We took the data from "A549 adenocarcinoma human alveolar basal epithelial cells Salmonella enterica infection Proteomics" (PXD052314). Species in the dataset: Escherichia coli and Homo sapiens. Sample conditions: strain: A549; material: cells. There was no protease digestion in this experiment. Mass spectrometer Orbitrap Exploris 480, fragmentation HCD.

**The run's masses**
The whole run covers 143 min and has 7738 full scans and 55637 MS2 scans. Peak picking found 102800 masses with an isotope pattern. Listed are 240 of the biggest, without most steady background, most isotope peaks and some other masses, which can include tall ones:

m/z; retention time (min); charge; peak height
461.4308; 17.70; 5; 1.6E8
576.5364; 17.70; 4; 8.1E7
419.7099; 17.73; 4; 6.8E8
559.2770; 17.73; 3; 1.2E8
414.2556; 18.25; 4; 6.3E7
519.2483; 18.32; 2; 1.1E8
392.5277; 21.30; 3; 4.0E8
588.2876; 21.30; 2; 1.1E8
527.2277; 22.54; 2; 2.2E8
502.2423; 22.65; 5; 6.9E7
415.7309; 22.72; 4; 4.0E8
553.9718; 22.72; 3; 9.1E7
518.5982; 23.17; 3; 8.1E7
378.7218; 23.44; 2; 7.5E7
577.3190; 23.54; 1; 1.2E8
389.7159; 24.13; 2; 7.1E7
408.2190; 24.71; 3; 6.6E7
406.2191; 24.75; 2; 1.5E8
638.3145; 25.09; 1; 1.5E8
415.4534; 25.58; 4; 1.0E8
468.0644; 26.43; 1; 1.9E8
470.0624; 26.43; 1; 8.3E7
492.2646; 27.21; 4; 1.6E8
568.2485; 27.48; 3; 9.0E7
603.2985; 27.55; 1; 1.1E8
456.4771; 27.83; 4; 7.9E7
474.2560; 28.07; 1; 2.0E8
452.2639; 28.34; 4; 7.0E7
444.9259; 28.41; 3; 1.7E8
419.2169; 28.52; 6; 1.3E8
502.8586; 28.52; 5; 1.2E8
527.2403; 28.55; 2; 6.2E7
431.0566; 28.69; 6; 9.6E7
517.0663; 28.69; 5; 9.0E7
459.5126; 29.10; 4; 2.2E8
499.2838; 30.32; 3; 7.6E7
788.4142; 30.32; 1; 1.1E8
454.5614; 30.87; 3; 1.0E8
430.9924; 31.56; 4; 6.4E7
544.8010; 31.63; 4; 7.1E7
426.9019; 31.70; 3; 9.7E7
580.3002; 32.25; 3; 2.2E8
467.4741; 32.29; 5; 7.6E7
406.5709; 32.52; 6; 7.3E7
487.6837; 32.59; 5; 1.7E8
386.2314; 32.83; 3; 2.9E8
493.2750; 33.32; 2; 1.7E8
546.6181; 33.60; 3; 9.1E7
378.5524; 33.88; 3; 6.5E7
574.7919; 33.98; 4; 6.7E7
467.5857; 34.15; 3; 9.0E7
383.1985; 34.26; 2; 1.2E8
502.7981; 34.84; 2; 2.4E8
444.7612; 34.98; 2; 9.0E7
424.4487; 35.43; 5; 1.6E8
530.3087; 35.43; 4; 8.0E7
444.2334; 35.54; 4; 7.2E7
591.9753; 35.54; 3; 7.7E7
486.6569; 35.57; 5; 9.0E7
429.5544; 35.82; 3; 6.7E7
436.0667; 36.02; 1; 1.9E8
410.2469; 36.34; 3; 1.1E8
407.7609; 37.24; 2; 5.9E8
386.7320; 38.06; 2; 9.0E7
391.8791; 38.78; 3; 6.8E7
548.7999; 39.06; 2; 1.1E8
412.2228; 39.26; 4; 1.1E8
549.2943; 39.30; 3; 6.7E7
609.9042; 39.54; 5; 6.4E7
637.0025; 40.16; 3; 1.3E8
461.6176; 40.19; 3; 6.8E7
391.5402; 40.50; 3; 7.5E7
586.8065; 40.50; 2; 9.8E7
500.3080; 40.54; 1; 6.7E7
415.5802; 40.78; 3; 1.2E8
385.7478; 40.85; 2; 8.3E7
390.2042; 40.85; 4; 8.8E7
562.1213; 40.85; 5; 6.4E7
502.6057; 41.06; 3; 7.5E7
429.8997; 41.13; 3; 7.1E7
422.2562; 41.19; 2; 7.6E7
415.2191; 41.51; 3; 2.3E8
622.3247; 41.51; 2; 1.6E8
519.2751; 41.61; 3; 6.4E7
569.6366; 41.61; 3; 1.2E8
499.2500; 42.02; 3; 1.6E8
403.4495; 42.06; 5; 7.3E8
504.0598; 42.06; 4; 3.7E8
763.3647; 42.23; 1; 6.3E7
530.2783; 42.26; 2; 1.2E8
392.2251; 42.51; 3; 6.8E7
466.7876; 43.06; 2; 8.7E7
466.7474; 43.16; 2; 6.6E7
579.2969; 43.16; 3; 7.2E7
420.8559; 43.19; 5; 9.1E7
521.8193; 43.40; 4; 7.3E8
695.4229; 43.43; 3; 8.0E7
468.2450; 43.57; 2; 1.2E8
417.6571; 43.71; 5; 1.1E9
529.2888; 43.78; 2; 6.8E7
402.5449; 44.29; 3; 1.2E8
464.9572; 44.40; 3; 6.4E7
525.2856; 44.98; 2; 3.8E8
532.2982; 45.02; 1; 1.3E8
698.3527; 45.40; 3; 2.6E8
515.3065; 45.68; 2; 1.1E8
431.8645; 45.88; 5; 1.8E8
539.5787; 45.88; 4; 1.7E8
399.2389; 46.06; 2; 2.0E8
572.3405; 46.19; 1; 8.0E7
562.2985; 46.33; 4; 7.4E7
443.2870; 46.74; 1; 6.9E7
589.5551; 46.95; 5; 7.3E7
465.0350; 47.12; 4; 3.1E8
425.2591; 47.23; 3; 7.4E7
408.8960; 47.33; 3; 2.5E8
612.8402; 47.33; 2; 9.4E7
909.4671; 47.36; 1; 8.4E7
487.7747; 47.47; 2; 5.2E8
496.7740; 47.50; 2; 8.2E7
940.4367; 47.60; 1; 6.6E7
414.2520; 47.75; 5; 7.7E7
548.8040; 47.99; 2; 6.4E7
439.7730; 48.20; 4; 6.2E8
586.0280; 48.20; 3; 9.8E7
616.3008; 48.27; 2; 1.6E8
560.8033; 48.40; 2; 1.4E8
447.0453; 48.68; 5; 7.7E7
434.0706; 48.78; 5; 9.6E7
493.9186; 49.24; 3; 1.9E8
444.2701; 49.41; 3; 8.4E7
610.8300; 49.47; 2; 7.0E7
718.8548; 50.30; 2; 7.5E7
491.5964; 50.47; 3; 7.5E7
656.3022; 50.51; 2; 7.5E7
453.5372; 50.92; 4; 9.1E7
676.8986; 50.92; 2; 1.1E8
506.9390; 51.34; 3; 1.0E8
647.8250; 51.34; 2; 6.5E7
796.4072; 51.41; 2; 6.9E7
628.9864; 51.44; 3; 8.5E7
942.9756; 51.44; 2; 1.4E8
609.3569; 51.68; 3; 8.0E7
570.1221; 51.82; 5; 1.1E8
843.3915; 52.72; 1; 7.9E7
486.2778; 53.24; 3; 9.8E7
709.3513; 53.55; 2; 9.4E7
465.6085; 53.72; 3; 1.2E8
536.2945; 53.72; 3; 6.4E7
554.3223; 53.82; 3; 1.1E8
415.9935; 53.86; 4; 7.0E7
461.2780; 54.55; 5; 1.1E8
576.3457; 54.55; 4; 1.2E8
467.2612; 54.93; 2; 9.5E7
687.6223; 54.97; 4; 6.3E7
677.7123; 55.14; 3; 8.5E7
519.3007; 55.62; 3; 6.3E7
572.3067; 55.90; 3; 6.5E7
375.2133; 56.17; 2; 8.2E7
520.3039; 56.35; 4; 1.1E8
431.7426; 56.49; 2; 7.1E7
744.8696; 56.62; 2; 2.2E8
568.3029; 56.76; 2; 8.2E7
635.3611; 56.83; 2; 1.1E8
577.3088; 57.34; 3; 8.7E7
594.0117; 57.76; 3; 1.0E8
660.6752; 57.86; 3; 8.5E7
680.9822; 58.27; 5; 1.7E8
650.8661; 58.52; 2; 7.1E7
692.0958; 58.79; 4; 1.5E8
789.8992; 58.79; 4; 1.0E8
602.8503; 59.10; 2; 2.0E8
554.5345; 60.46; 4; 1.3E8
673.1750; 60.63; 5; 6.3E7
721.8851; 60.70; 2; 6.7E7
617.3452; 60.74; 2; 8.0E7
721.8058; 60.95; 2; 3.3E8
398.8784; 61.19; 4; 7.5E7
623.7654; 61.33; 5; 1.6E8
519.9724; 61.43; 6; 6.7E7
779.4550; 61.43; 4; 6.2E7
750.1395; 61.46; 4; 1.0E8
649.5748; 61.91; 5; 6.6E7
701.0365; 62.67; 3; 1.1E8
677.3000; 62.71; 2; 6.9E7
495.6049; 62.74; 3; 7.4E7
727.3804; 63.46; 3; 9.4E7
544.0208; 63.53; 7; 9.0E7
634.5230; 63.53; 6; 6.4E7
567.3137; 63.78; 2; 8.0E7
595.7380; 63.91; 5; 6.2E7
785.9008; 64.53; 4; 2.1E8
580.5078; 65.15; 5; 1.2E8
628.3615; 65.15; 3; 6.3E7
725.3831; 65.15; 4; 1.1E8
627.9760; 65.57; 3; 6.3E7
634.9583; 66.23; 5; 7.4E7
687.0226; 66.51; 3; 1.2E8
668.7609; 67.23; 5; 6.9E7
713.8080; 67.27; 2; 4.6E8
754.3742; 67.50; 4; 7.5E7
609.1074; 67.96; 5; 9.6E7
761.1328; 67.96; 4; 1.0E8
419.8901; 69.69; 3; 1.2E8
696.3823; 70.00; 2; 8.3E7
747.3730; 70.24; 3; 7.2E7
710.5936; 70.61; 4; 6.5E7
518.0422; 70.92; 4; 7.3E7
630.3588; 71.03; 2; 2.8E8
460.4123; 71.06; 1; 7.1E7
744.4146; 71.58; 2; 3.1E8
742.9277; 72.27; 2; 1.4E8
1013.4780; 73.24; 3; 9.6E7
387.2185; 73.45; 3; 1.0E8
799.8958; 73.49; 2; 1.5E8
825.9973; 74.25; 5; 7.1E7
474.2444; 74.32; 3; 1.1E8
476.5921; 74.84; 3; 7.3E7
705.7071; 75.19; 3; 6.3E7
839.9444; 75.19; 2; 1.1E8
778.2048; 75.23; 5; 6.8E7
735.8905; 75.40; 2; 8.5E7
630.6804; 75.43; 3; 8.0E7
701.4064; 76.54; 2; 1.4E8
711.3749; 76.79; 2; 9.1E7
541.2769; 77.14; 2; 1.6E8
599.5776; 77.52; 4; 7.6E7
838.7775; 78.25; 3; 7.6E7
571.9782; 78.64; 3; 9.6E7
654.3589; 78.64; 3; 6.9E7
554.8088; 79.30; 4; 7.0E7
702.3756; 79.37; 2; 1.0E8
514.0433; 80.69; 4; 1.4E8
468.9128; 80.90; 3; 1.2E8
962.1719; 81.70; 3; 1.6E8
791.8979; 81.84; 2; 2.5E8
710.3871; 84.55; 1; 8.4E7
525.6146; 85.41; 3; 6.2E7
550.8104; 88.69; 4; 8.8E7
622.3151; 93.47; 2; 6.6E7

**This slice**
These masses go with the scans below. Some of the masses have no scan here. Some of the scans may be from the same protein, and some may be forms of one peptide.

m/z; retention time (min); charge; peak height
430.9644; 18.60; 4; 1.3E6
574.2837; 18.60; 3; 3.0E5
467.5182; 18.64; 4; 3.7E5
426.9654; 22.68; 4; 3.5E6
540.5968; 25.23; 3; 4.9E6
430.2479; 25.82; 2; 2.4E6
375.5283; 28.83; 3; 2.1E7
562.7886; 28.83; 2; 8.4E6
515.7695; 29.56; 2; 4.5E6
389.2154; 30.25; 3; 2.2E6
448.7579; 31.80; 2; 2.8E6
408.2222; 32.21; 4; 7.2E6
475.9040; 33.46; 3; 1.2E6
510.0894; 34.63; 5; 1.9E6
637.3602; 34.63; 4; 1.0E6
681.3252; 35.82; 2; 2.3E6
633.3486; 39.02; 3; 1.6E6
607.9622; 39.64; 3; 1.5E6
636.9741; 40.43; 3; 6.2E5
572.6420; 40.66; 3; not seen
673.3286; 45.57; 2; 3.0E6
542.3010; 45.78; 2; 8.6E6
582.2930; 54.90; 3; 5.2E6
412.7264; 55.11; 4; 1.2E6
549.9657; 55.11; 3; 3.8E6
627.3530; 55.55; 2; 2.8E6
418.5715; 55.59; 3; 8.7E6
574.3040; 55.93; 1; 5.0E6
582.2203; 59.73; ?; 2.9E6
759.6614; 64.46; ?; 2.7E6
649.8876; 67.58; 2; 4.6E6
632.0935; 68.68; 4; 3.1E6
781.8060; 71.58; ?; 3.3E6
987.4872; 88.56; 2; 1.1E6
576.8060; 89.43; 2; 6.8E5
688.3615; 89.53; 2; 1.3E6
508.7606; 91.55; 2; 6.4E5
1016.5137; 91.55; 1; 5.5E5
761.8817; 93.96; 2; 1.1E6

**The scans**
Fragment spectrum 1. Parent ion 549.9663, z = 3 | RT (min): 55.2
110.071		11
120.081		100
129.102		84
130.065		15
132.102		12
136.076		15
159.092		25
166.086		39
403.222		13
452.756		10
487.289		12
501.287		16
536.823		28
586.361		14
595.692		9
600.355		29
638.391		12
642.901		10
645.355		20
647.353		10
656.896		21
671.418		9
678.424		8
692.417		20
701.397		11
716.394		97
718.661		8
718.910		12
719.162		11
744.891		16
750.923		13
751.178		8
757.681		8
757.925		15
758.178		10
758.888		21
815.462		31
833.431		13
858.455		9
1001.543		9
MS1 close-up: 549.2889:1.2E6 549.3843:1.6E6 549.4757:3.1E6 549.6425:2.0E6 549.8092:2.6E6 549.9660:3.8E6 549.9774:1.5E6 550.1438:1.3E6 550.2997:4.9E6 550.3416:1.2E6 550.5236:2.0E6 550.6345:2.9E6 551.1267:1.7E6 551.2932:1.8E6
Assignments: 120.081: Imm-F; 716.394: y6; 129.102: b2 2+; 815.462: y7; 159.092: Imm-W; 645.355: y5; 501.287: b4-NH3; 833.431: b6; 132.102: y1; 647.353: b5; 1001.543: y8
Shortlist:
* KKNFEWVAERVEL, probability 99%

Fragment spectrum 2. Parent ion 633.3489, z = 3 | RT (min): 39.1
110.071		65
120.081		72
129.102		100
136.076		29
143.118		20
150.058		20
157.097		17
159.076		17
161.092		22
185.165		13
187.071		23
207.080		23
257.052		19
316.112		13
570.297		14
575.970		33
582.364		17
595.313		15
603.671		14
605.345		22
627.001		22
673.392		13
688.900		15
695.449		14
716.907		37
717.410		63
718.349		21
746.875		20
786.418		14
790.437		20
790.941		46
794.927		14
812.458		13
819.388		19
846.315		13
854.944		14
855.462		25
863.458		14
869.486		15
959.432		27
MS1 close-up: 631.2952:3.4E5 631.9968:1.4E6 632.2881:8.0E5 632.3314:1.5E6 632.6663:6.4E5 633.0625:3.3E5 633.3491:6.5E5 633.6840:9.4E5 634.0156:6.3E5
Assignments: 161.092: y2; 582.364: b6; 157.097: a2; 869.486: b17 2+; 688.900: b13-H2O 2+; 695.449: b7; 812.458: b16 2+
Shortlist:
* SPGKVLLQSKDQITAGNAA, probability 60%

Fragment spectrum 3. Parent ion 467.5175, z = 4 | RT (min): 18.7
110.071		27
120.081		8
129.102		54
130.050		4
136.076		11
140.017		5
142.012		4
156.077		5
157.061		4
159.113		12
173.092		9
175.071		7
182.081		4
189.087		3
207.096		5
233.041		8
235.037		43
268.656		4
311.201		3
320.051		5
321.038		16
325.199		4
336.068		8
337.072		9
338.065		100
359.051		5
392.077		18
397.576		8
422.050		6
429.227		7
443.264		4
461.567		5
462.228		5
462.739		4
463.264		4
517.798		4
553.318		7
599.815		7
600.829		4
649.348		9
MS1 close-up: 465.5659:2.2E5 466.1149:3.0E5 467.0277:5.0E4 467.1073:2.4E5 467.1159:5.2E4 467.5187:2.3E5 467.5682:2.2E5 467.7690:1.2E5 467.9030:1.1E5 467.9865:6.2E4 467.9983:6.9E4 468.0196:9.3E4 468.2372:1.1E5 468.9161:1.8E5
Assignments: 110.071: Imm-H; 649.348: y6; 553.318: b10 2+; 207.096: y2; 268.656: b4 2+; 517.798: b9 2+; 463.264: p-NH3 4+; 325.199: b5 2+; 600.829: y12-H2O 2+; 189.087: y2-H2O
Shortlist:
* RKNHLEGKAAISNKITS, probability 90%

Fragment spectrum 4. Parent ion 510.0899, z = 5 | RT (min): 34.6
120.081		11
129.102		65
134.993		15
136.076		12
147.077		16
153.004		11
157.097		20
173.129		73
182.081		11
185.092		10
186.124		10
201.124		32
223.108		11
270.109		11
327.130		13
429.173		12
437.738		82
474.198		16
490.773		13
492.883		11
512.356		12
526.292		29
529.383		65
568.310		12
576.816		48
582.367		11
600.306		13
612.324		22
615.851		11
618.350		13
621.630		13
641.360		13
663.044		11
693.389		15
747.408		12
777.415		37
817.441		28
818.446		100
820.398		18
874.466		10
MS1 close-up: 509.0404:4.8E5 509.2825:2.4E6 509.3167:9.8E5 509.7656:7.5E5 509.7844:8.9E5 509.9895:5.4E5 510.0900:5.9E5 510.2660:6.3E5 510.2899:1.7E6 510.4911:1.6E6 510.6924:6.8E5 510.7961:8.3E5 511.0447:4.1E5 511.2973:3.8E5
Assignments: 576.816: y11 2+; 526.292: y10 2+; 157.097: a2; 693.389: y19 3+; 641.360: b12 2+; 490.773: y9 2+; 568.310: y11-NH3 2+; 582.367: b6; 185.092: b2
Shortlist:
* SPGKVLLQSKDQITAGNAARKNHL, probability 90%

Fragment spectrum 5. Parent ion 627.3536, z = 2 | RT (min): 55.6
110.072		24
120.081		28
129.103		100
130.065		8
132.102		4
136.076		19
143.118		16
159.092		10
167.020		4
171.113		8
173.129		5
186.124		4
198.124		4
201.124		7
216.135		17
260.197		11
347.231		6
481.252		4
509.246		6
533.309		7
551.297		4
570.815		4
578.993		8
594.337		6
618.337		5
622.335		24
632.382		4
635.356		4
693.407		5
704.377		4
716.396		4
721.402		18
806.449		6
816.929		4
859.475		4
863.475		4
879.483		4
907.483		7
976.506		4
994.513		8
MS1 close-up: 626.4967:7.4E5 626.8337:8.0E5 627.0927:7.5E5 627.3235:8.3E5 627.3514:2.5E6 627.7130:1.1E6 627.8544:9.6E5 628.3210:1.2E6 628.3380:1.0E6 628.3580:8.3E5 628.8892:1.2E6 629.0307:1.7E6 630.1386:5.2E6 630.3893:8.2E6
Assignments: 110.072: Imm-H; 622.335: b6; 721.402: b7; 143.118: a2; 260.197: y2; 159.092: Imm-W; 171.113: b2; 994.513: b9; 907.483: b8; 533.309: y4; 509.246: b5; 594.337: a6; 347.231: y3; 693.407: a7; 976.506: b9-H2O; 704.377: b7-NH3; 481.252: a5; 632.382: y5; 879.483: a8; 132.102: y1
Shortlist:
* GLSNHLVWSKL, probability 99%

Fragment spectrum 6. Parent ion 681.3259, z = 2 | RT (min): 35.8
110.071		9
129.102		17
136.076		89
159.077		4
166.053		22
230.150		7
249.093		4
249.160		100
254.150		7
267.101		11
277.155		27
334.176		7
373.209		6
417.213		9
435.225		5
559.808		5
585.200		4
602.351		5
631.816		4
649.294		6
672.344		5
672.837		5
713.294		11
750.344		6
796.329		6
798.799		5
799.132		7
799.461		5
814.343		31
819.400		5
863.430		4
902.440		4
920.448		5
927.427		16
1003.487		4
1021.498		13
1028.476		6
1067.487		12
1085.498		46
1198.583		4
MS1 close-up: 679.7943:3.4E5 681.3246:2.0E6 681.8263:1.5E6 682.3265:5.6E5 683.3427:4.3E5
Assignments: 249.160: a2; 136.076: Imm-Y; 1085.498: y10; 814.343: y7; 277.155: b2; 166.053: y1; 927.427: y8; 1021.498: y10-CH4SO; 1067.487: y10-H2O; 267.101: y2; 713.294: y6; 417.213: b4-H2O; 334.176: b3; 230.150: TK internal; 1028.476: y9; 750.344: y7-CH4SO; 649.294: y6-CH4SO; 373.209: GTIT internal; 796.329: y7-H2O; 435.225: b4; 863.430: y8-CH4SO; 159.077: GT internal; 585.200: y5; 1198.583: y11; 249.093: y2-H2O
Shortlist:
* YLGTITKTCNTM[Oxidation], probability 99%

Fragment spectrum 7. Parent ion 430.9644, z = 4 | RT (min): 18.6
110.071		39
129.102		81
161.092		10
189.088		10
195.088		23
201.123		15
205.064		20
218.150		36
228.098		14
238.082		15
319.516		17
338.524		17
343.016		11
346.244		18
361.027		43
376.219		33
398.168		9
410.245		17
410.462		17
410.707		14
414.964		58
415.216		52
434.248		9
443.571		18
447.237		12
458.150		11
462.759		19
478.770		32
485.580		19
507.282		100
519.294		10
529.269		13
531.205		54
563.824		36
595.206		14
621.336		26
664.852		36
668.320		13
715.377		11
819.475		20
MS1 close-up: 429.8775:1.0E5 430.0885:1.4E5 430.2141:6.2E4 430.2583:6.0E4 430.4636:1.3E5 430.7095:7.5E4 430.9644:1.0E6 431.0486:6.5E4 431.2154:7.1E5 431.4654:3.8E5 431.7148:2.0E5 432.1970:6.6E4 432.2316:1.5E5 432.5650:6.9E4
Assignments: 507.282: y9 2+; 414.964: p-CH4SO 4+; 531.205: b6-CH4SO; 415.216: p-CH4SO 4+ M+1; 110.071: Imm-H; 563.824: y10 2+; 664.852: y12 2+; 218.150: y2; 376.219: y10 3+; 478.770: y8 2+; 621.336: y11 2+; 195.088: GH internal; 819.475: y7; 205.064: b2; 443.571: y12 3+; 346.244: y3; 338.524: y9 3+; 410.245: y7 2+; 319.516: y8 3+; 201.123: y2-NH3; 228.098: b3-CH4SO; 595.206: b6; 715.377: y13 2+; 189.088: ST internal; 161.092: ST-CO internal
Shortlist:
* M[Oxidation]GSTSDLGHCEKIKKA, probability 99%

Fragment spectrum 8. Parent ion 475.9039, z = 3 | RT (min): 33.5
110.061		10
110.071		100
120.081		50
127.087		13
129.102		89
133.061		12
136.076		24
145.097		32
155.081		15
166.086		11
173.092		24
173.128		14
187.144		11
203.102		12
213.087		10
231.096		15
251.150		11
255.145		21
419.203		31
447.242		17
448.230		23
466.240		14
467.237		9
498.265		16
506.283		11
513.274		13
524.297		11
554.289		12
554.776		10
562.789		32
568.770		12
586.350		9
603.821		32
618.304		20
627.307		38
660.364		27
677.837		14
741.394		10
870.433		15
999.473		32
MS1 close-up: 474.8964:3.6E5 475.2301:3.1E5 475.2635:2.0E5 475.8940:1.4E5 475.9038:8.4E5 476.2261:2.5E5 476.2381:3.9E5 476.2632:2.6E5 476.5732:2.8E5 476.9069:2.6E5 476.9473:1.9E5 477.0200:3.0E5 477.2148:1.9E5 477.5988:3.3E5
Assignments: 110.071: Imm-H; 627.307: y11 2+; 562.789: y10 2+; 145.097: a2; 173.092: b2; 255.145: y2; 618.304: y11-H2O 2+; 498.265: y9 2+; 155.081: b2-H2O; 677.837: y12 2+
Shortlist:
* ATEEAERIGVDHV, probability 90%

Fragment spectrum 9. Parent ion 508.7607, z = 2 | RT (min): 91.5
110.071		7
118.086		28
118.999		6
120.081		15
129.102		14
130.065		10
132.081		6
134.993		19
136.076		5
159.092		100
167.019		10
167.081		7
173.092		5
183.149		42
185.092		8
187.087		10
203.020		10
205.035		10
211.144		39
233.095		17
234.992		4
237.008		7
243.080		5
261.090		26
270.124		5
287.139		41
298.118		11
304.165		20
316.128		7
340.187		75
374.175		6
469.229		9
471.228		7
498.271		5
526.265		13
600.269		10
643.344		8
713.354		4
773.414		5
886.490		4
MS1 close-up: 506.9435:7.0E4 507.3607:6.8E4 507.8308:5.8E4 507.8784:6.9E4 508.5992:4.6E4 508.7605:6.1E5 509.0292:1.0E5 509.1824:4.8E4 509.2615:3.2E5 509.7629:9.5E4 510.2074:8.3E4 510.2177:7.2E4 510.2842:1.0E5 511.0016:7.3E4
Assignments: 159.092: Imm-W; 340.187: PIE internal; 118.086: y1; 261.090: b2; 304.165: y2; 233.095: a2; 526.265: PIEW internal; 643.344: y5; 471.228: b4; 374.175: b3; 243.080: b2-H2O; 713.354: b6
Shortlist:
* EMIPIEWV, probability 99%

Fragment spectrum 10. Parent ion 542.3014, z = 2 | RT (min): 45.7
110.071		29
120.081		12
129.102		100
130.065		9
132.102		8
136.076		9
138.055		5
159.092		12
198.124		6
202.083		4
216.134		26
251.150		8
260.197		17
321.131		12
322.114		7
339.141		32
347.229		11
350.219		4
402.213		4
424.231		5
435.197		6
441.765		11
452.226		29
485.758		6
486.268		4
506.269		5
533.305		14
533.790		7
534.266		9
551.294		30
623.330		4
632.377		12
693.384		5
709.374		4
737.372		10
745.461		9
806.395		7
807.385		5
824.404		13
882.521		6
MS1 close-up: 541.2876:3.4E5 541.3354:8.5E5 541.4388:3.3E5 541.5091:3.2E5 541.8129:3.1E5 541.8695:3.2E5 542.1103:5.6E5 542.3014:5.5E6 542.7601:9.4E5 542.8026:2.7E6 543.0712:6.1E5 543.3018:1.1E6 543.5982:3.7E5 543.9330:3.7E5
Relative to scan 5, this peptide measures about 170.10 Da lighter. The peaks in common include that scan's y1, y2, y3, y4 and y5. Shifted by that mass: that scan's b5 to 339.141 (b3 here), b6 to 452.226 (b4 here), b7 to 551.294 (b5 here), b8 to 737.372 (b6 here), b9 to 824.404 (b7 here).
Assignments: 339.141: b3; 551.294: b5; 452.226: b4; 110.071: Imm-H; 216.134: SK internal; 260.197: y2; 533.305: y4; 824.404: b7; 321.131: b3-H2O; 632.377: y5; 159.092: Imm-W; 441.765: y7 2+; 347.229: y3; 737.372: b6; 745.461: y6; 534.266: b5-NH3; 132.102: y1; 251.150: HL internal; 322.114: b3-NH3; 533.790: p-NH3 2+; 806.395: b7-H2O; 435.197: b4-NH3; 198.124: SK-H2O internal; 882.521: y7; 424.231: a4; 807.385: b7-NH3; 350.219: HLV internal; 402.213: WSK internal; 202.083: b2; 709.374: a6; 486.268: LVWS internal
Shortlist:
* SNHLVWSKL, probability 99%

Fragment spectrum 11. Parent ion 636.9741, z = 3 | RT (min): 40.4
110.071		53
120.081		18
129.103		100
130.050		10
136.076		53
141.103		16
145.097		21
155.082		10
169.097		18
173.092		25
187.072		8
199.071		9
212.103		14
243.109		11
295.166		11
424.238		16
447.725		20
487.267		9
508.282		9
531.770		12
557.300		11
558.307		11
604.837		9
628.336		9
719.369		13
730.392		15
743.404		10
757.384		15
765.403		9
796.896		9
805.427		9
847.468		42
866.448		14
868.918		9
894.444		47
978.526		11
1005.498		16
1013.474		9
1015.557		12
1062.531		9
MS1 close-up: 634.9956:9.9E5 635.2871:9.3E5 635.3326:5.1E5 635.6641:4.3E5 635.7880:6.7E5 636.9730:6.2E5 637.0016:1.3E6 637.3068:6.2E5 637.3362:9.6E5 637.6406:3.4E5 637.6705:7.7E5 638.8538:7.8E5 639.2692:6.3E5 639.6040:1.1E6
Assignments: 110.071: Imm-H; 173.092: b2; 145.097: a2; 1005.498: y9; 212.103: b3-H2O; 243.109: y2; 155.082: b2-H2O; 805.427: y7; 796.896: y15 2+; 868.918: y17 2+
Shortlist:
* ATGSGENSTVAEHLIAQHS, probability 90%

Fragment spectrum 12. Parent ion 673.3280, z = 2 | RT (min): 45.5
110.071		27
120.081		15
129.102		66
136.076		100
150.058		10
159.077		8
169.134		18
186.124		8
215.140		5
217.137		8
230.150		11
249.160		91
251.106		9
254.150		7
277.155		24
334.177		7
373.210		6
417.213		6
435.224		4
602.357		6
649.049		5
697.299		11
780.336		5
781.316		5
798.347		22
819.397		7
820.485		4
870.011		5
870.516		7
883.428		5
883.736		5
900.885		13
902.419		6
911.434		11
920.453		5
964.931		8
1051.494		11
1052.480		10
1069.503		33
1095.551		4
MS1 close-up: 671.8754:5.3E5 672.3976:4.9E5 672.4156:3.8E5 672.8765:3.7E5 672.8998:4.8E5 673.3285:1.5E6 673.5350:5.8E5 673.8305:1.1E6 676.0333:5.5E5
Compared with scan 6, the neutral mass is about 16.00 Da lighter. Shared peaks include that scan's b2, b3 and b4. Moved by the same mass: that scan's y1 to 150.058, y2 to 251.106, y6 to 697.299, y7 to 798.347, y8 to 911.434.
Assignments: 136.076: Imm-Y; 249.160: a2; 1069.503: y10; 277.155: b2; 798.347: y7; 911.434: y8; 230.150: TK internal; 697.299: y6; 1051.494: y10-H2O; 150.058: y1; 1052.480: y10-NH3; 251.106: y2; 159.077: GT internal; 334.177: b3; 373.210: GTIT internal; 417.213: b4-H2O; 780.336: y7-H2O; 781.316: y7-NH3; 215.140: TI internal; 1095.551: b10; 435.224: b4
Shortlist:
* YLGTITKTCNTM, probability 99%

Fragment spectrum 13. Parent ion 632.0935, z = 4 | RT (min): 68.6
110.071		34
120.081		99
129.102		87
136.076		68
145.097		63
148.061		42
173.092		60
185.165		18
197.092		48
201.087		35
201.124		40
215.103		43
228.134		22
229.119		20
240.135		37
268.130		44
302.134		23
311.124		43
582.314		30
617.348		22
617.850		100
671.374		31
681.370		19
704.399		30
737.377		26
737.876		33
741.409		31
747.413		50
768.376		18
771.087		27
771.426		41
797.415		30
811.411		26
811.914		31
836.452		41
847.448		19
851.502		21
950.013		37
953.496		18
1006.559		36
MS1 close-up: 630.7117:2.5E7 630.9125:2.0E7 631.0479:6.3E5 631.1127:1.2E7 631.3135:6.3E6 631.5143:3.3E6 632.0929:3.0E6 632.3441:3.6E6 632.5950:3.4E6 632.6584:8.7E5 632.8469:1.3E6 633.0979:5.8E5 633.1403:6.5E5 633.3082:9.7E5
Assignments: 136.076: Imm-Y; 747.413: y19 3+; 197.092: b2-H2O; 268.130: b3-H2O; 311.124: y2; 215.103: b2; 148.061: y1; 836.452: y14 2+; 771.426: y20 3+ M+1; 950.013: y16 2+; 1006.559: y17 2+; 671.374: y17 3+; 704.399: y18 3+; 771.087: y20 3+; 302.134: TAE internal; 768.376: y6; 953.496: y8
Shortlist:
* [Acetyl]-ATAEVLNIGKKLYEGKTKEVYE, probability 90%

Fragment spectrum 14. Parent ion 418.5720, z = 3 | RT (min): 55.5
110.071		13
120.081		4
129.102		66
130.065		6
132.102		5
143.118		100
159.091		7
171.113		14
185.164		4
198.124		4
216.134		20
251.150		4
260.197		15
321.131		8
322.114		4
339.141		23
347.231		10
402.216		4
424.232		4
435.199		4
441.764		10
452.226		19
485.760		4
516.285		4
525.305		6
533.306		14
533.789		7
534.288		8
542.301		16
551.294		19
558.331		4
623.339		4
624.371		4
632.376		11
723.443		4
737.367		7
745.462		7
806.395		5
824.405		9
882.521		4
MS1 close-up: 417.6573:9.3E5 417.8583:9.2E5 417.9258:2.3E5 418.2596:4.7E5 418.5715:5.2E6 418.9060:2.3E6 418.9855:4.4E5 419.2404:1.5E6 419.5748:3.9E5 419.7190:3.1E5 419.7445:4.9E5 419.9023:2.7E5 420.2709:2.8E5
Same neutral mass as scan 5, at another charge and at about the same time. Shared peaks include that scan's b2, y1, y2, y3, y4 and y5.
Assignments: 143.118: a2; 339.141: SNH internal; 216.134: SK internal; 452.226: LSNH internal; 542.301: y9 2+; 260.197: y2; 171.113: b2; 533.306: y4; 110.071: Imm-H; 632.376: y5; 347.231: y3; 441.764: y7 2+; 534.288: y9-NH3 2+ M+1; 321.131: SNH-H2O internal; 745.462: y6; 159.091: Imm-W; 533.789: y9-NH3 2+; 132.102: y1; 198.124: SK-H2O internal; 251.150: HL internal; 882.521: y7; 402.216: WSK internal; 516.285: y4-NH3
Shortlist:
* GLSNHLVWSKL, probability 99%

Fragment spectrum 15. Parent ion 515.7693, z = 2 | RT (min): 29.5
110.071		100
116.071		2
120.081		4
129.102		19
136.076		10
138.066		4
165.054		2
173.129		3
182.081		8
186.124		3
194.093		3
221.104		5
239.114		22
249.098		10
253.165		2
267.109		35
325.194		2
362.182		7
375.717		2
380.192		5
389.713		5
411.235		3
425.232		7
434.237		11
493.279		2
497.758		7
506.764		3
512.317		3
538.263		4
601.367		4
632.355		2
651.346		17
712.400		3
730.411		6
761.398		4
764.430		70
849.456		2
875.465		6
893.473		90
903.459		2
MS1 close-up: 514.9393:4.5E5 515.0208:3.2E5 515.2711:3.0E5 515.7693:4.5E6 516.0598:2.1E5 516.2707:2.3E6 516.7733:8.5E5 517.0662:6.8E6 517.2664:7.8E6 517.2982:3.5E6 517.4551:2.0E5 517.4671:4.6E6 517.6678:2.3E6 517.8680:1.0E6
Assignments: 110.071: Imm-H; 893.473: y7; 764.430: y6; 267.109: b2; 239.114: a2; 651.346: y5; 249.098: b2-H2O; 136.076: Imm-Y; 182.081: y1; 362.182: b3-H2O; 425.232: b7 2+; 875.465: y7-H2O; 389.713: b6 2+; 380.192: b3; 538.263: y4; 761.398: b6-NH3; 512.317: EILR internal; 506.764: p-H2O 2+; 632.355: b5-NH3; 325.194: b5 2+; 849.456: b7; 493.279: b4
Shortlist:
* HEILREAY, probability 99%

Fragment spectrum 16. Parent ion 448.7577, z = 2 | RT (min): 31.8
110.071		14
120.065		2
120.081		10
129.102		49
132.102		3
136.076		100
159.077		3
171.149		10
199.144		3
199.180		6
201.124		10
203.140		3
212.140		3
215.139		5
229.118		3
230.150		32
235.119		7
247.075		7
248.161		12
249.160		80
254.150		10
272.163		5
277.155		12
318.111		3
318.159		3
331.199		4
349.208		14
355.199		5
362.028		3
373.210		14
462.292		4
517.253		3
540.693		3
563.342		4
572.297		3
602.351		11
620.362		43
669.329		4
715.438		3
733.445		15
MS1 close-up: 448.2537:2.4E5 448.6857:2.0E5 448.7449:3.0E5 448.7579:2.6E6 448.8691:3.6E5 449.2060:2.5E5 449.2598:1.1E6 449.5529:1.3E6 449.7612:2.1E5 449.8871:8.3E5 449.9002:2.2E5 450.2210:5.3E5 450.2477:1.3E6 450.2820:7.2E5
Compared with scan 12, this peptide measures about 449.14 Da lighter. The peaks in common include that scan's b2. Moved by the same mass: that scan's y6 to 248.161 (y2 here), y7 to 349.208 (y3 here), y8 to 462.292 (y4 here), y10 to 620.362 (y6 here).
Assignments: 136.076: Imm-Y; 249.160: a2; 620.362: y6; 230.150: y2-H2O; 733.445: y7; 373.210: GTIT internal; 349.208: y3; 248.161: y2; 277.155: b2; 602.351: y6-H2O; 215.139: TI internal; 563.342: y5; 462.292: y4; 331.199: y3-H2O; 159.077: GT internal; 715.438: y7-H2O; 120.065: y1
Shortlist:
* YLGTITKT, probability 99%

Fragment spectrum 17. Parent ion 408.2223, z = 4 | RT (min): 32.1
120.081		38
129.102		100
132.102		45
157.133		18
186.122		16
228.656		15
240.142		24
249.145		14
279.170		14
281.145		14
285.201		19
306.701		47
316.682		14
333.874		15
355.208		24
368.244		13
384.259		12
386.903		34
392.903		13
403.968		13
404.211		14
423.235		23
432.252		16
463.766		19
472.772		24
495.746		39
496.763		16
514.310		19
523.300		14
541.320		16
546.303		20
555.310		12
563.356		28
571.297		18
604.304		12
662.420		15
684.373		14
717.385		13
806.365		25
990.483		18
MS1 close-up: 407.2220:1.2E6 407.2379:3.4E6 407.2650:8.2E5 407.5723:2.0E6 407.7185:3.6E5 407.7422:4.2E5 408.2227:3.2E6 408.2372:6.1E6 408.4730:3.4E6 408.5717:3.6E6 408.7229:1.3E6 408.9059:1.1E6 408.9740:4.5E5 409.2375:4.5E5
Assignments: 129.102: b2 2+; 132.102: y1; 684.373: b12 2+; 403.968: p-NH3 4+
Shortlist:
* KKM[Oxidation]VDPEKPQLGMI, probability 30%

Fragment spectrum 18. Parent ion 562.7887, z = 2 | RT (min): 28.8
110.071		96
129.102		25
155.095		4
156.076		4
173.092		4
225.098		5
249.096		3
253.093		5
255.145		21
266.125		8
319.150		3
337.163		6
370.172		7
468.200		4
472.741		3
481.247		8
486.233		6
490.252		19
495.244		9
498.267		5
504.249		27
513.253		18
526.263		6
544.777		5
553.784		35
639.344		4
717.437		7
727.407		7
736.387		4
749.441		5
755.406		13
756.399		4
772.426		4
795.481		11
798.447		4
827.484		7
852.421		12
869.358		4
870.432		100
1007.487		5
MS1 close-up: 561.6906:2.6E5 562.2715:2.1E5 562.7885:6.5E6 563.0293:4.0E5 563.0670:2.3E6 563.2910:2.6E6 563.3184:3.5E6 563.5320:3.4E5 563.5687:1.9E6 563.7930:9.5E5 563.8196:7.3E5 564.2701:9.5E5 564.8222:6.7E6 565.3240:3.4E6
Assignments: 870.432: b8; 110.071: Imm-H; 553.784: p-H2O 2+; 504.249: b9 2+; 255.145: y2; 755.406: b7; 852.421: b8-H2O; 495.244: b9-H2O 2+; 370.172: y3; 727.407: a7; 486.233: b4; 526.263: y5; 225.098: DH-CO internal; 1007.487: b9; 253.093: DH internal; 498.267: y9 2+; 173.092: a2; 639.344: y6
Shortlist:
* EAERIGVDHV, probability 99%

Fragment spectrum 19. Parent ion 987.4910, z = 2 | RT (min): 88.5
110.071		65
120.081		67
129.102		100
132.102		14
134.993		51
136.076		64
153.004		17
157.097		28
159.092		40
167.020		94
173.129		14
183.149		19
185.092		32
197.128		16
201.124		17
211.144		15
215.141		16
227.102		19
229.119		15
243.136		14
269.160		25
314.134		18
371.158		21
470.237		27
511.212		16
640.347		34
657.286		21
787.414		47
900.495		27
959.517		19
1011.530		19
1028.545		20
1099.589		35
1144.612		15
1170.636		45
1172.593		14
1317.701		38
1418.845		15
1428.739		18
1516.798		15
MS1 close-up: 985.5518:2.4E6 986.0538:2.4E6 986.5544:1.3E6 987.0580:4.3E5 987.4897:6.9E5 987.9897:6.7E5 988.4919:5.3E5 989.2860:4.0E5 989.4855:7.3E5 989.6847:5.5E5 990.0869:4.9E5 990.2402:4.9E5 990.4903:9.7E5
Assignments: 120.081: Imm-F; 110.071: Imm-H; 787.414: y7; 1170.636: y11; 1317.701: y12; 1099.589: y10; 640.347: y6; 185.092: b2; 157.097: a2; 900.495: y8; 470.237: y4; 269.160: y2; 371.158: b4; 657.286: b7; 1028.545: y9; 227.102: PE internal; 1011.530: y9-NH3; 314.134: b3; 1428.739: y13-NH3; 201.124: LS internal; 511.212: b6-H2O; 1516.798: y14; 173.129: LS-CO internal; 132.102: y1
Shortlist:
* SPEGSAQFAAQIFGLSNHL, probability 99%

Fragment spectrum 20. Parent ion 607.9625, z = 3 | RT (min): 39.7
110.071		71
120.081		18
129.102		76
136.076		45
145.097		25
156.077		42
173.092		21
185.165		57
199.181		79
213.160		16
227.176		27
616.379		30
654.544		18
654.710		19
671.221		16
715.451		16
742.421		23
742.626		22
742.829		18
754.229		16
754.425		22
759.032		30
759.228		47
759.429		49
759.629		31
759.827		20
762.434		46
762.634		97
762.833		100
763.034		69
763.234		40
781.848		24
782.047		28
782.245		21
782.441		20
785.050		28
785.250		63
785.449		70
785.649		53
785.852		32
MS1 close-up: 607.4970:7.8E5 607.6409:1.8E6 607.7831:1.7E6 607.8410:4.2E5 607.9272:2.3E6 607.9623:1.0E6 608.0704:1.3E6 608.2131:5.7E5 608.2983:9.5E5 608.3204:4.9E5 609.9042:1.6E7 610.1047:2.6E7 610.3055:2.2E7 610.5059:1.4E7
Assignments: 110.071: Imm-H; 156.077: y1; 145.097: a2; 173.092: b2
Shortlist:
* ATGSGENSTVAEHLIAQH, probability 60%

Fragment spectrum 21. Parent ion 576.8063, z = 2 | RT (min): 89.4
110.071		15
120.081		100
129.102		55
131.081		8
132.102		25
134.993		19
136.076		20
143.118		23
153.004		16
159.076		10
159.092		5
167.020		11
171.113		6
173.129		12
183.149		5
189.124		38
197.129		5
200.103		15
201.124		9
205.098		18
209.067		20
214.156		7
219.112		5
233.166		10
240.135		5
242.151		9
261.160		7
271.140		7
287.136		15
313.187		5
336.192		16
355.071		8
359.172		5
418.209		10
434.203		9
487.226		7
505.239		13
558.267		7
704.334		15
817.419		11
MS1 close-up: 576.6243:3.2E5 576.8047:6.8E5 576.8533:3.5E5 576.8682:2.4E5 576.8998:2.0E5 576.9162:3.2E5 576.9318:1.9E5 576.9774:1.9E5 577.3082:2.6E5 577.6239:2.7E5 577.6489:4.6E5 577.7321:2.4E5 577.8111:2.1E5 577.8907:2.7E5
Assignments: 120.081: Imm-F; 189.124: y2; 132.102: y1; 205.098: FG internal; 336.192: y3; 200.103: AQ internal; 704.334: b7; 287.136: b3; 505.239: b5; 817.419: b8; 418.209: AQFA internal; 159.076: b2; 233.166: IF-CO internal; 242.151: QI internal; 434.203: b4; 131.081: a2; 214.156: QI-CO internal; 487.226: b5-H2O; 261.160: IF internal; 558.267: b6-H2O; 271.140: AAQ internal; 171.113: y2-H2O; 219.112: FA internal; 313.187: AQI internal
Shortlist:
* SAQFAAQIFGL, probability 99%

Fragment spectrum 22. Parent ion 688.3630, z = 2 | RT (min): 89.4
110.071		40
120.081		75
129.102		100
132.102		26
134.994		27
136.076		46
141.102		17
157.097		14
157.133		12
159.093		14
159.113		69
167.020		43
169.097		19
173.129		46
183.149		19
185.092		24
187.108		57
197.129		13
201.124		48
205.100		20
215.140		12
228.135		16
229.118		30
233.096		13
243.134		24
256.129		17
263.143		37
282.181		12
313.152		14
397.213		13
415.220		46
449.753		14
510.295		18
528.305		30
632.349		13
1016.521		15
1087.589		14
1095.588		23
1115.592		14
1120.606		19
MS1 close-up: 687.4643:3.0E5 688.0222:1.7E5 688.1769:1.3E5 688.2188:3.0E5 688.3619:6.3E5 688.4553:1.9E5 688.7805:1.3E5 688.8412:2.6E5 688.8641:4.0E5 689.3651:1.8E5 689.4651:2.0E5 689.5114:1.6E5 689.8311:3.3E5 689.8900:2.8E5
Assignments: 159.113: a2; 187.108: b2; 415.220: b4; 263.143: y2; 528.305: b5; 132.102: y1; 169.097: b2-H2O; 510.295: b5-H2O; 397.213: b4-H2O; 282.181: b3-H2O
Shortlist:
* SVIDIINGEATML, probability 90%

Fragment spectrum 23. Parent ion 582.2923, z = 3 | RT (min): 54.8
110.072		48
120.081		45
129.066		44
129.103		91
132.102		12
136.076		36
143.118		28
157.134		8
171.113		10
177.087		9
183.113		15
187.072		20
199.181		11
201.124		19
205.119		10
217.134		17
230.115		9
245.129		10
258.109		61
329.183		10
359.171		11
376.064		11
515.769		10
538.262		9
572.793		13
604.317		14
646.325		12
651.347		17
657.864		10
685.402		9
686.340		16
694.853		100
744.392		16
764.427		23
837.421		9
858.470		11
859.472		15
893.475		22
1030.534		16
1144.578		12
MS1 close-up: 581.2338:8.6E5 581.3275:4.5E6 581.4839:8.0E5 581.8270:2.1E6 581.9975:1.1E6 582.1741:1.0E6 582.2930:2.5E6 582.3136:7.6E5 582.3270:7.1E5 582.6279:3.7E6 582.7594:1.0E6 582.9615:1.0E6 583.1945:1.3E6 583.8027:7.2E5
Against scan 15, the neutral mass is about 714.33 Da heavier. Recurring here: scan 15's y4, y5, y6 and y7.
Assignments: 694.853: y11 2+; 258.109: b3; 110.072: Imm-H; 120.081: Imm-F; 129.066: b2; 136.076: Imm-Y; 764.427: y6; 893.475: y7; 187.072: GE internal; 217.134: PF-CO internal; 651.347: y5; 744.392: y12 2+; 686.340: y11-NH3 2+; 1030.534: y8; 604.317: b11 2+; 572.793: y9 2+; 646.325: y10 2+; 1144.578: y9; 359.171: PFN internal; 245.129: PF internal; 515.769: y8 2+; 837.421: y14 2+; 230.115: a3; 538.262: y4
Shortlist:
* AGEVPFNHEILREAY, probability 99%

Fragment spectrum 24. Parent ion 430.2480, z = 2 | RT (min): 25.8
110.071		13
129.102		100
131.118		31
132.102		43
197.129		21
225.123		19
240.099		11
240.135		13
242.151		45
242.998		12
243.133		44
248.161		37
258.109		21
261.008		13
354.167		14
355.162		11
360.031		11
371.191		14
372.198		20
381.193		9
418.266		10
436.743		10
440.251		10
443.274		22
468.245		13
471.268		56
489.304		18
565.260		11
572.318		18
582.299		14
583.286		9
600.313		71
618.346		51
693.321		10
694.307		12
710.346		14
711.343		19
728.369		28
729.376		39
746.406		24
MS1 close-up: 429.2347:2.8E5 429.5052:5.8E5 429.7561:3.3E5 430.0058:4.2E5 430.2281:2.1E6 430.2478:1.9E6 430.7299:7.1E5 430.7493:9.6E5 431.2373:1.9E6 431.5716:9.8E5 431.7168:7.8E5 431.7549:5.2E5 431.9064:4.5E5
Assignments: 618.346: y6; 242.151: b2; 729.376: y7-NH3; 248.161: y2; 746.406: y7; 258.109: EAG internal; 225.123: b2-NH3; 489.304: y5; 354.167: b3-NH3; 371.191: b3; 240.099: EAG-H2O internal; 418.266: y4
Shortlist:
* LQEAGIKT, probability 95%

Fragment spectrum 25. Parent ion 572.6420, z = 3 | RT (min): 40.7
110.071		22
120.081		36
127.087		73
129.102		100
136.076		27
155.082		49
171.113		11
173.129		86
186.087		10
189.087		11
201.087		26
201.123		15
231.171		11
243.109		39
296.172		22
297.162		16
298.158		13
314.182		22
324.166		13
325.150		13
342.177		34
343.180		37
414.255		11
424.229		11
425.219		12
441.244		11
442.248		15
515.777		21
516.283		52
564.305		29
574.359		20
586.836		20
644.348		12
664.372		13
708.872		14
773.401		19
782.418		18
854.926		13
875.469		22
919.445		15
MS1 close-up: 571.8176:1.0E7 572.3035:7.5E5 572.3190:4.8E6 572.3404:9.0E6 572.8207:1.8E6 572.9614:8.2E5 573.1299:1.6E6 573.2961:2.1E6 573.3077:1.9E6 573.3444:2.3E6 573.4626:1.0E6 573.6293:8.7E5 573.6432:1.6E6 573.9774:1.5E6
Assignments: -
Shortlist: none found

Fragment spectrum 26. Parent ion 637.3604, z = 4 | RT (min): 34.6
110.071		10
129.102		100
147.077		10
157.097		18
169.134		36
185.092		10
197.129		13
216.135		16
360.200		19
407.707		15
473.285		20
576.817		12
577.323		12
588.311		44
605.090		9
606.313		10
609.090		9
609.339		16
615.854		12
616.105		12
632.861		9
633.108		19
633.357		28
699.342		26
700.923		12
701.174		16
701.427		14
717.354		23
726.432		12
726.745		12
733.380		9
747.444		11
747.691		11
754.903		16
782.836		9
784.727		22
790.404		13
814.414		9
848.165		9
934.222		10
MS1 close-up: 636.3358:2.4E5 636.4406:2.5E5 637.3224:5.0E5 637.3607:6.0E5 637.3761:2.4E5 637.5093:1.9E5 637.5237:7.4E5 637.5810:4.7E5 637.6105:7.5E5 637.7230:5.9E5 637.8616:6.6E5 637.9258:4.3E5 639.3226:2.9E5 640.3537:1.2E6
Assignments: 633.357: y12 2+; 633.108: p-NH3 4+; 157.097: a2; 754.903: y14 2+; 577.323: y11 2+ M+1; 576.817: y11 2+; 110.071: Imm-H; 185.092: b2; 632.861: p-H2O 4+
Shortlist:
* SPGKVLLQSKDQITAGNAARKNHL, probability 60%

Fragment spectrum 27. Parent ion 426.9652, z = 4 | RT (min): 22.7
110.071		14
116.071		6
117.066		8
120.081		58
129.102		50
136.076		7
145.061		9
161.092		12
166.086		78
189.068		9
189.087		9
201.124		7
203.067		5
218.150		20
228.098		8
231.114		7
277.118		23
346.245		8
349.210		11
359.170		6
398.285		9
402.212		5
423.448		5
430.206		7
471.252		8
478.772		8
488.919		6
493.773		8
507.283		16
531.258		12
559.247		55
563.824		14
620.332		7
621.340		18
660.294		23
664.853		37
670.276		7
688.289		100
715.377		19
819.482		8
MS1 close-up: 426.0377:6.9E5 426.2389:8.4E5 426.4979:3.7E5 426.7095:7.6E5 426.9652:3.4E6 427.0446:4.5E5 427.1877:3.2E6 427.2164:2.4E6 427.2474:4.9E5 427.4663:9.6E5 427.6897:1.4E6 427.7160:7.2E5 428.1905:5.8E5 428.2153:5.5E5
Compared with scan 7, the neutral mass is about 16.00 Da lighter. Shared peaks include scan 7's y3, y7, y8 2+, y9 2+, y10 2+, y11 2+, y12 2+ and y13 2+. Shifted by that mass: that scan's b2 to 189.068.
Assignments: 664.853: y12 2+; 218.150: y2; 715.377: y13 2+; 621.340: y11 2+; 507.283: y9 2+; 563.824: y10 2+; 110.071: Imm-H; 189.068: b2; 478.772: y8 2+; 819.482: y7; 346.245: y3; 201.124: y2-NH3
Shortlist:
* MGSTSDLGHCEKIKKA, probability 99%

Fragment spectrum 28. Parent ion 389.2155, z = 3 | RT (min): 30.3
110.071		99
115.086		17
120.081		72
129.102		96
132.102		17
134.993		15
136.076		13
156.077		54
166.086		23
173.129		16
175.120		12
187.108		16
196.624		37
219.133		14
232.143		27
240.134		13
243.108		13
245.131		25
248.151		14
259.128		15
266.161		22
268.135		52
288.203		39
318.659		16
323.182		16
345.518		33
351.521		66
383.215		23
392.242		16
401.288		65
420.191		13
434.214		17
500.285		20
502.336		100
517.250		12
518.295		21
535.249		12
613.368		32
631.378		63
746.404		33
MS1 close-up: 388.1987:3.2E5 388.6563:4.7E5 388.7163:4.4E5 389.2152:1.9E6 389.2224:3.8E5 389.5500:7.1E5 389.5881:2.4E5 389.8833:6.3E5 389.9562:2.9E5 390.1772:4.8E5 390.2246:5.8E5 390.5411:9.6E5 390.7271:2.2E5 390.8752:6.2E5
Assignments: 502.336: y4; 110.071: Imm-H; 401.288: y3; 631.378: y5; 268.135: b5 2+; 288.203: y2; 746.404: y6; 613.368: y5-H2O; 383.215: p-H2O 3+; 266.161: b2; 500.285: ETLR internal; 132.102: y1; 323.182: b3; 259.128: b5-H2O 2+; 248.151: b2-H2O; 517.250: b5-H2O
Shortlist:
* HKGPDETLRI, probability 99%

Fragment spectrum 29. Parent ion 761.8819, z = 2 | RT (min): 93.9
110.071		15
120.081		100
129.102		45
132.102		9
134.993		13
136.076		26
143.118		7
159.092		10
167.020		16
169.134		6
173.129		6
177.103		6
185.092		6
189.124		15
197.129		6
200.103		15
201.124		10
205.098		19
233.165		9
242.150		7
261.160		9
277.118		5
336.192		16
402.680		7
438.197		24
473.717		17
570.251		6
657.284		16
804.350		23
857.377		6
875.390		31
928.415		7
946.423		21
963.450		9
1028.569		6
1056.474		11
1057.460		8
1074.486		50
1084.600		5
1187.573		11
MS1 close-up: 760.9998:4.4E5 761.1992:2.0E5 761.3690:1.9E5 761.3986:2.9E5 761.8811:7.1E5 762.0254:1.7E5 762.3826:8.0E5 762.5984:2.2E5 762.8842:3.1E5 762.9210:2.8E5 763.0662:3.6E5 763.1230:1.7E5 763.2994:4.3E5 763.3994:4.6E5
Relative to scan 21, the neutral mass is about 370.15 Da heavier. The peaks in common include that scan's y1, y2 and y3. Shifted by that mass: that scan's b3 to 657.284 (b7 here), b4 to 804.350 (b8 here), b5 to 875.390 (b9 here), b7 to 1074.486 (b11 here), b8 to 1187.573 (b12 here).
Assignments: 120.081: Imm-F; 1074.486: b11; 875.390: b9; 804.350: b8; 946.423: b10; 205.098: FG internal; 336.192: y3; 657.284: b7; 189.124: y2; 200.103: AQ internal; 1056.474: b11-H2O; 1187.573: b12; 233.165: IF-CO internal; 132.102: y1; 261.160: IF internal; 1057.460: b11-NH3; 928.415: b10-H2O; 242.150: QI internal; 177.103: FG-CO internal; 185.092: b2; 857.377: b9-H2O; 570.251: PEGSAQ internal
Shortlist:
* SPEGSAQFAAQIFGL, probability 99%

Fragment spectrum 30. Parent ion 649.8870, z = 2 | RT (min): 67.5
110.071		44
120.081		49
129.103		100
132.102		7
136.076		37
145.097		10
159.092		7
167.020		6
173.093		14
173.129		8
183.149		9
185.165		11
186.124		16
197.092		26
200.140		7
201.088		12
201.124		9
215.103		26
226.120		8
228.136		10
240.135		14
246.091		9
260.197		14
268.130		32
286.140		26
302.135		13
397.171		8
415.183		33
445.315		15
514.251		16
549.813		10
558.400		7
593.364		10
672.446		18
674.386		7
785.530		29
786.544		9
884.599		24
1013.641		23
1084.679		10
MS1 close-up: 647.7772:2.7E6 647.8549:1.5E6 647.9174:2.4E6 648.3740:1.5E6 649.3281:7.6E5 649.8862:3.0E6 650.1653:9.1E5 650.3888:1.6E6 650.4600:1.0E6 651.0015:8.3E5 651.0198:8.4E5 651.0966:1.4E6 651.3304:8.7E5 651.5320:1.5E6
Assignments: 415.183: b4; 268.130: b3-H2O; 785.530: y7; 286.140: b3; 197.092: b2-H2O; 215.103: b2; 884.599: y8; 1013.641: y9; 672.446: y6; 186.124: GK internal; 514.251: b5; 445.315: y4; 173.093: TA internal; 260.197: y2; 302.135: TAE internal; 201.088: AE internal; 1084.679: y10; 145.097: TA-CO internal; 228.136: LN internal; 593.364: y11 2+; 397.171: b4-H2O; 558.400: y5; 200.140: LN-CO internal; 132.102: y1
Shortlist:
* [Acetyl]-ATAEVLNIGKKL, probability 99%

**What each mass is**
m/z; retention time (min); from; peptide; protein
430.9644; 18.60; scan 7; M[Oxidation]GSTSDLGHCEKIKKA; PAICS
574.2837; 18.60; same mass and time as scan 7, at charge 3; M[Oxidation]GSTSDLGHCEKIKKA; PAICS
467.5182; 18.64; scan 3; RKNHLEGKAAISNKITS; PAICS
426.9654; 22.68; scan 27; MGSTSDLGHCEKIKKA; PAICS
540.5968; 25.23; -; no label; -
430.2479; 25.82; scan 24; LQEAGIKT; PAICS
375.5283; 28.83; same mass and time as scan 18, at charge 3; EAERIGVDHV; COPS6
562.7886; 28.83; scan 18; EAERIGVDHV; COPS6
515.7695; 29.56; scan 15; HEILREAY; COPS6
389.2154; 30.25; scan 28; HKGPDETLRI; PAICS
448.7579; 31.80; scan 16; YLGTITKT; COPS6
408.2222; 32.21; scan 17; KKM[Oxidation]VDPEKPQLGMI (only a guess); -
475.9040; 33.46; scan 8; ATEEAERIGVDHV; COPS6
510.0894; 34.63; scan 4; SPGKVLLQSKDQITAGNAARKNHL; PAICS
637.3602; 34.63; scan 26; SPGKVLLQSKDQITAGNAARKNHL (uncertain); PAICS, if the peptide is right
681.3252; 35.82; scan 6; YLGTITKTCNTM[Oxidation]; COPS6
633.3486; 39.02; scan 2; SPGKVLLQSKDQITAGNAA (uncertain); PAICS, if the peptide is right
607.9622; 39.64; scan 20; ATGSGENSTVAEHLIAQH (uncertain); COPS6, if the peptide is right
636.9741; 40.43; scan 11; ATGSGENSTVAEHLIAQHS; COPS6
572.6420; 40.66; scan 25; no label; -
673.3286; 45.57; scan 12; YLGTITKTCNTM; COPS6
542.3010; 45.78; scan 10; SNHLVWSKL; PAICS
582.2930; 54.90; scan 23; AGEVPFNHEILREAY; COPS6
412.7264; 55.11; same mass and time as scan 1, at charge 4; KKNFEWVAERVEL; PAICS
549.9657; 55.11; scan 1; KKNFEWVAERVEL; PAICS
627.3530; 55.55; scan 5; GLSNHLVWSKL; PAICS
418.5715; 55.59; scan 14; GLSNHLVWSKL; PAICS
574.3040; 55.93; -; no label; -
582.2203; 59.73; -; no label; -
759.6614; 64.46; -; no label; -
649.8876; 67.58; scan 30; [Acetyl]-ATAEVLNIGKKL; PAICS
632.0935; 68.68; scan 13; [Acetyl]-ATAEVLNIGKKLYEGKTKEVYE; PAICS
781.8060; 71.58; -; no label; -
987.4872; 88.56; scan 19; SPEGSAQFAAQIFGLSNHL; PAICS
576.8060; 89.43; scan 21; SAQFAAQIFGL; PAICS
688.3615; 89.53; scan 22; SVIDIINGEATML; COPS6
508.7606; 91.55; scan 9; EMIPIEWV; PAICS
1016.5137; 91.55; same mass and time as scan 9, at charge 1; EMIPIEWV; PAICS
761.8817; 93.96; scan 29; SPEGSAQFAAQIFGL; PAICS

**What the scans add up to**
- Scans 1, 3, 4, 5, 7, 9, 10, 13, 14, 19, 21, 24, 27, 28, 29 and 30: 14 peptides of Bifunctional phosphoribosylaminoimidazole carboxylase/phosphoribosylaminoimidazole succinocarboxamide synthetase (PAICS, P22234). These scans cover residues 2-23, 27-62, 68-75, 92-99, 246-258, 272-287, 303-312 and 379-402 of its 425 residues. Scans 2 and 26 may belong here too.
- Scans 6, 8, 11, 12, 15, 16, 18, 22 and 23: 8 peptides of COP9 signalosome complex subunit 6 (COPS6, Q7L5N1). These scans cover residues 170-182, 191-203, 208-226, 247-261 and 291-302 of its 327 residues. Scan 20 may belong here too.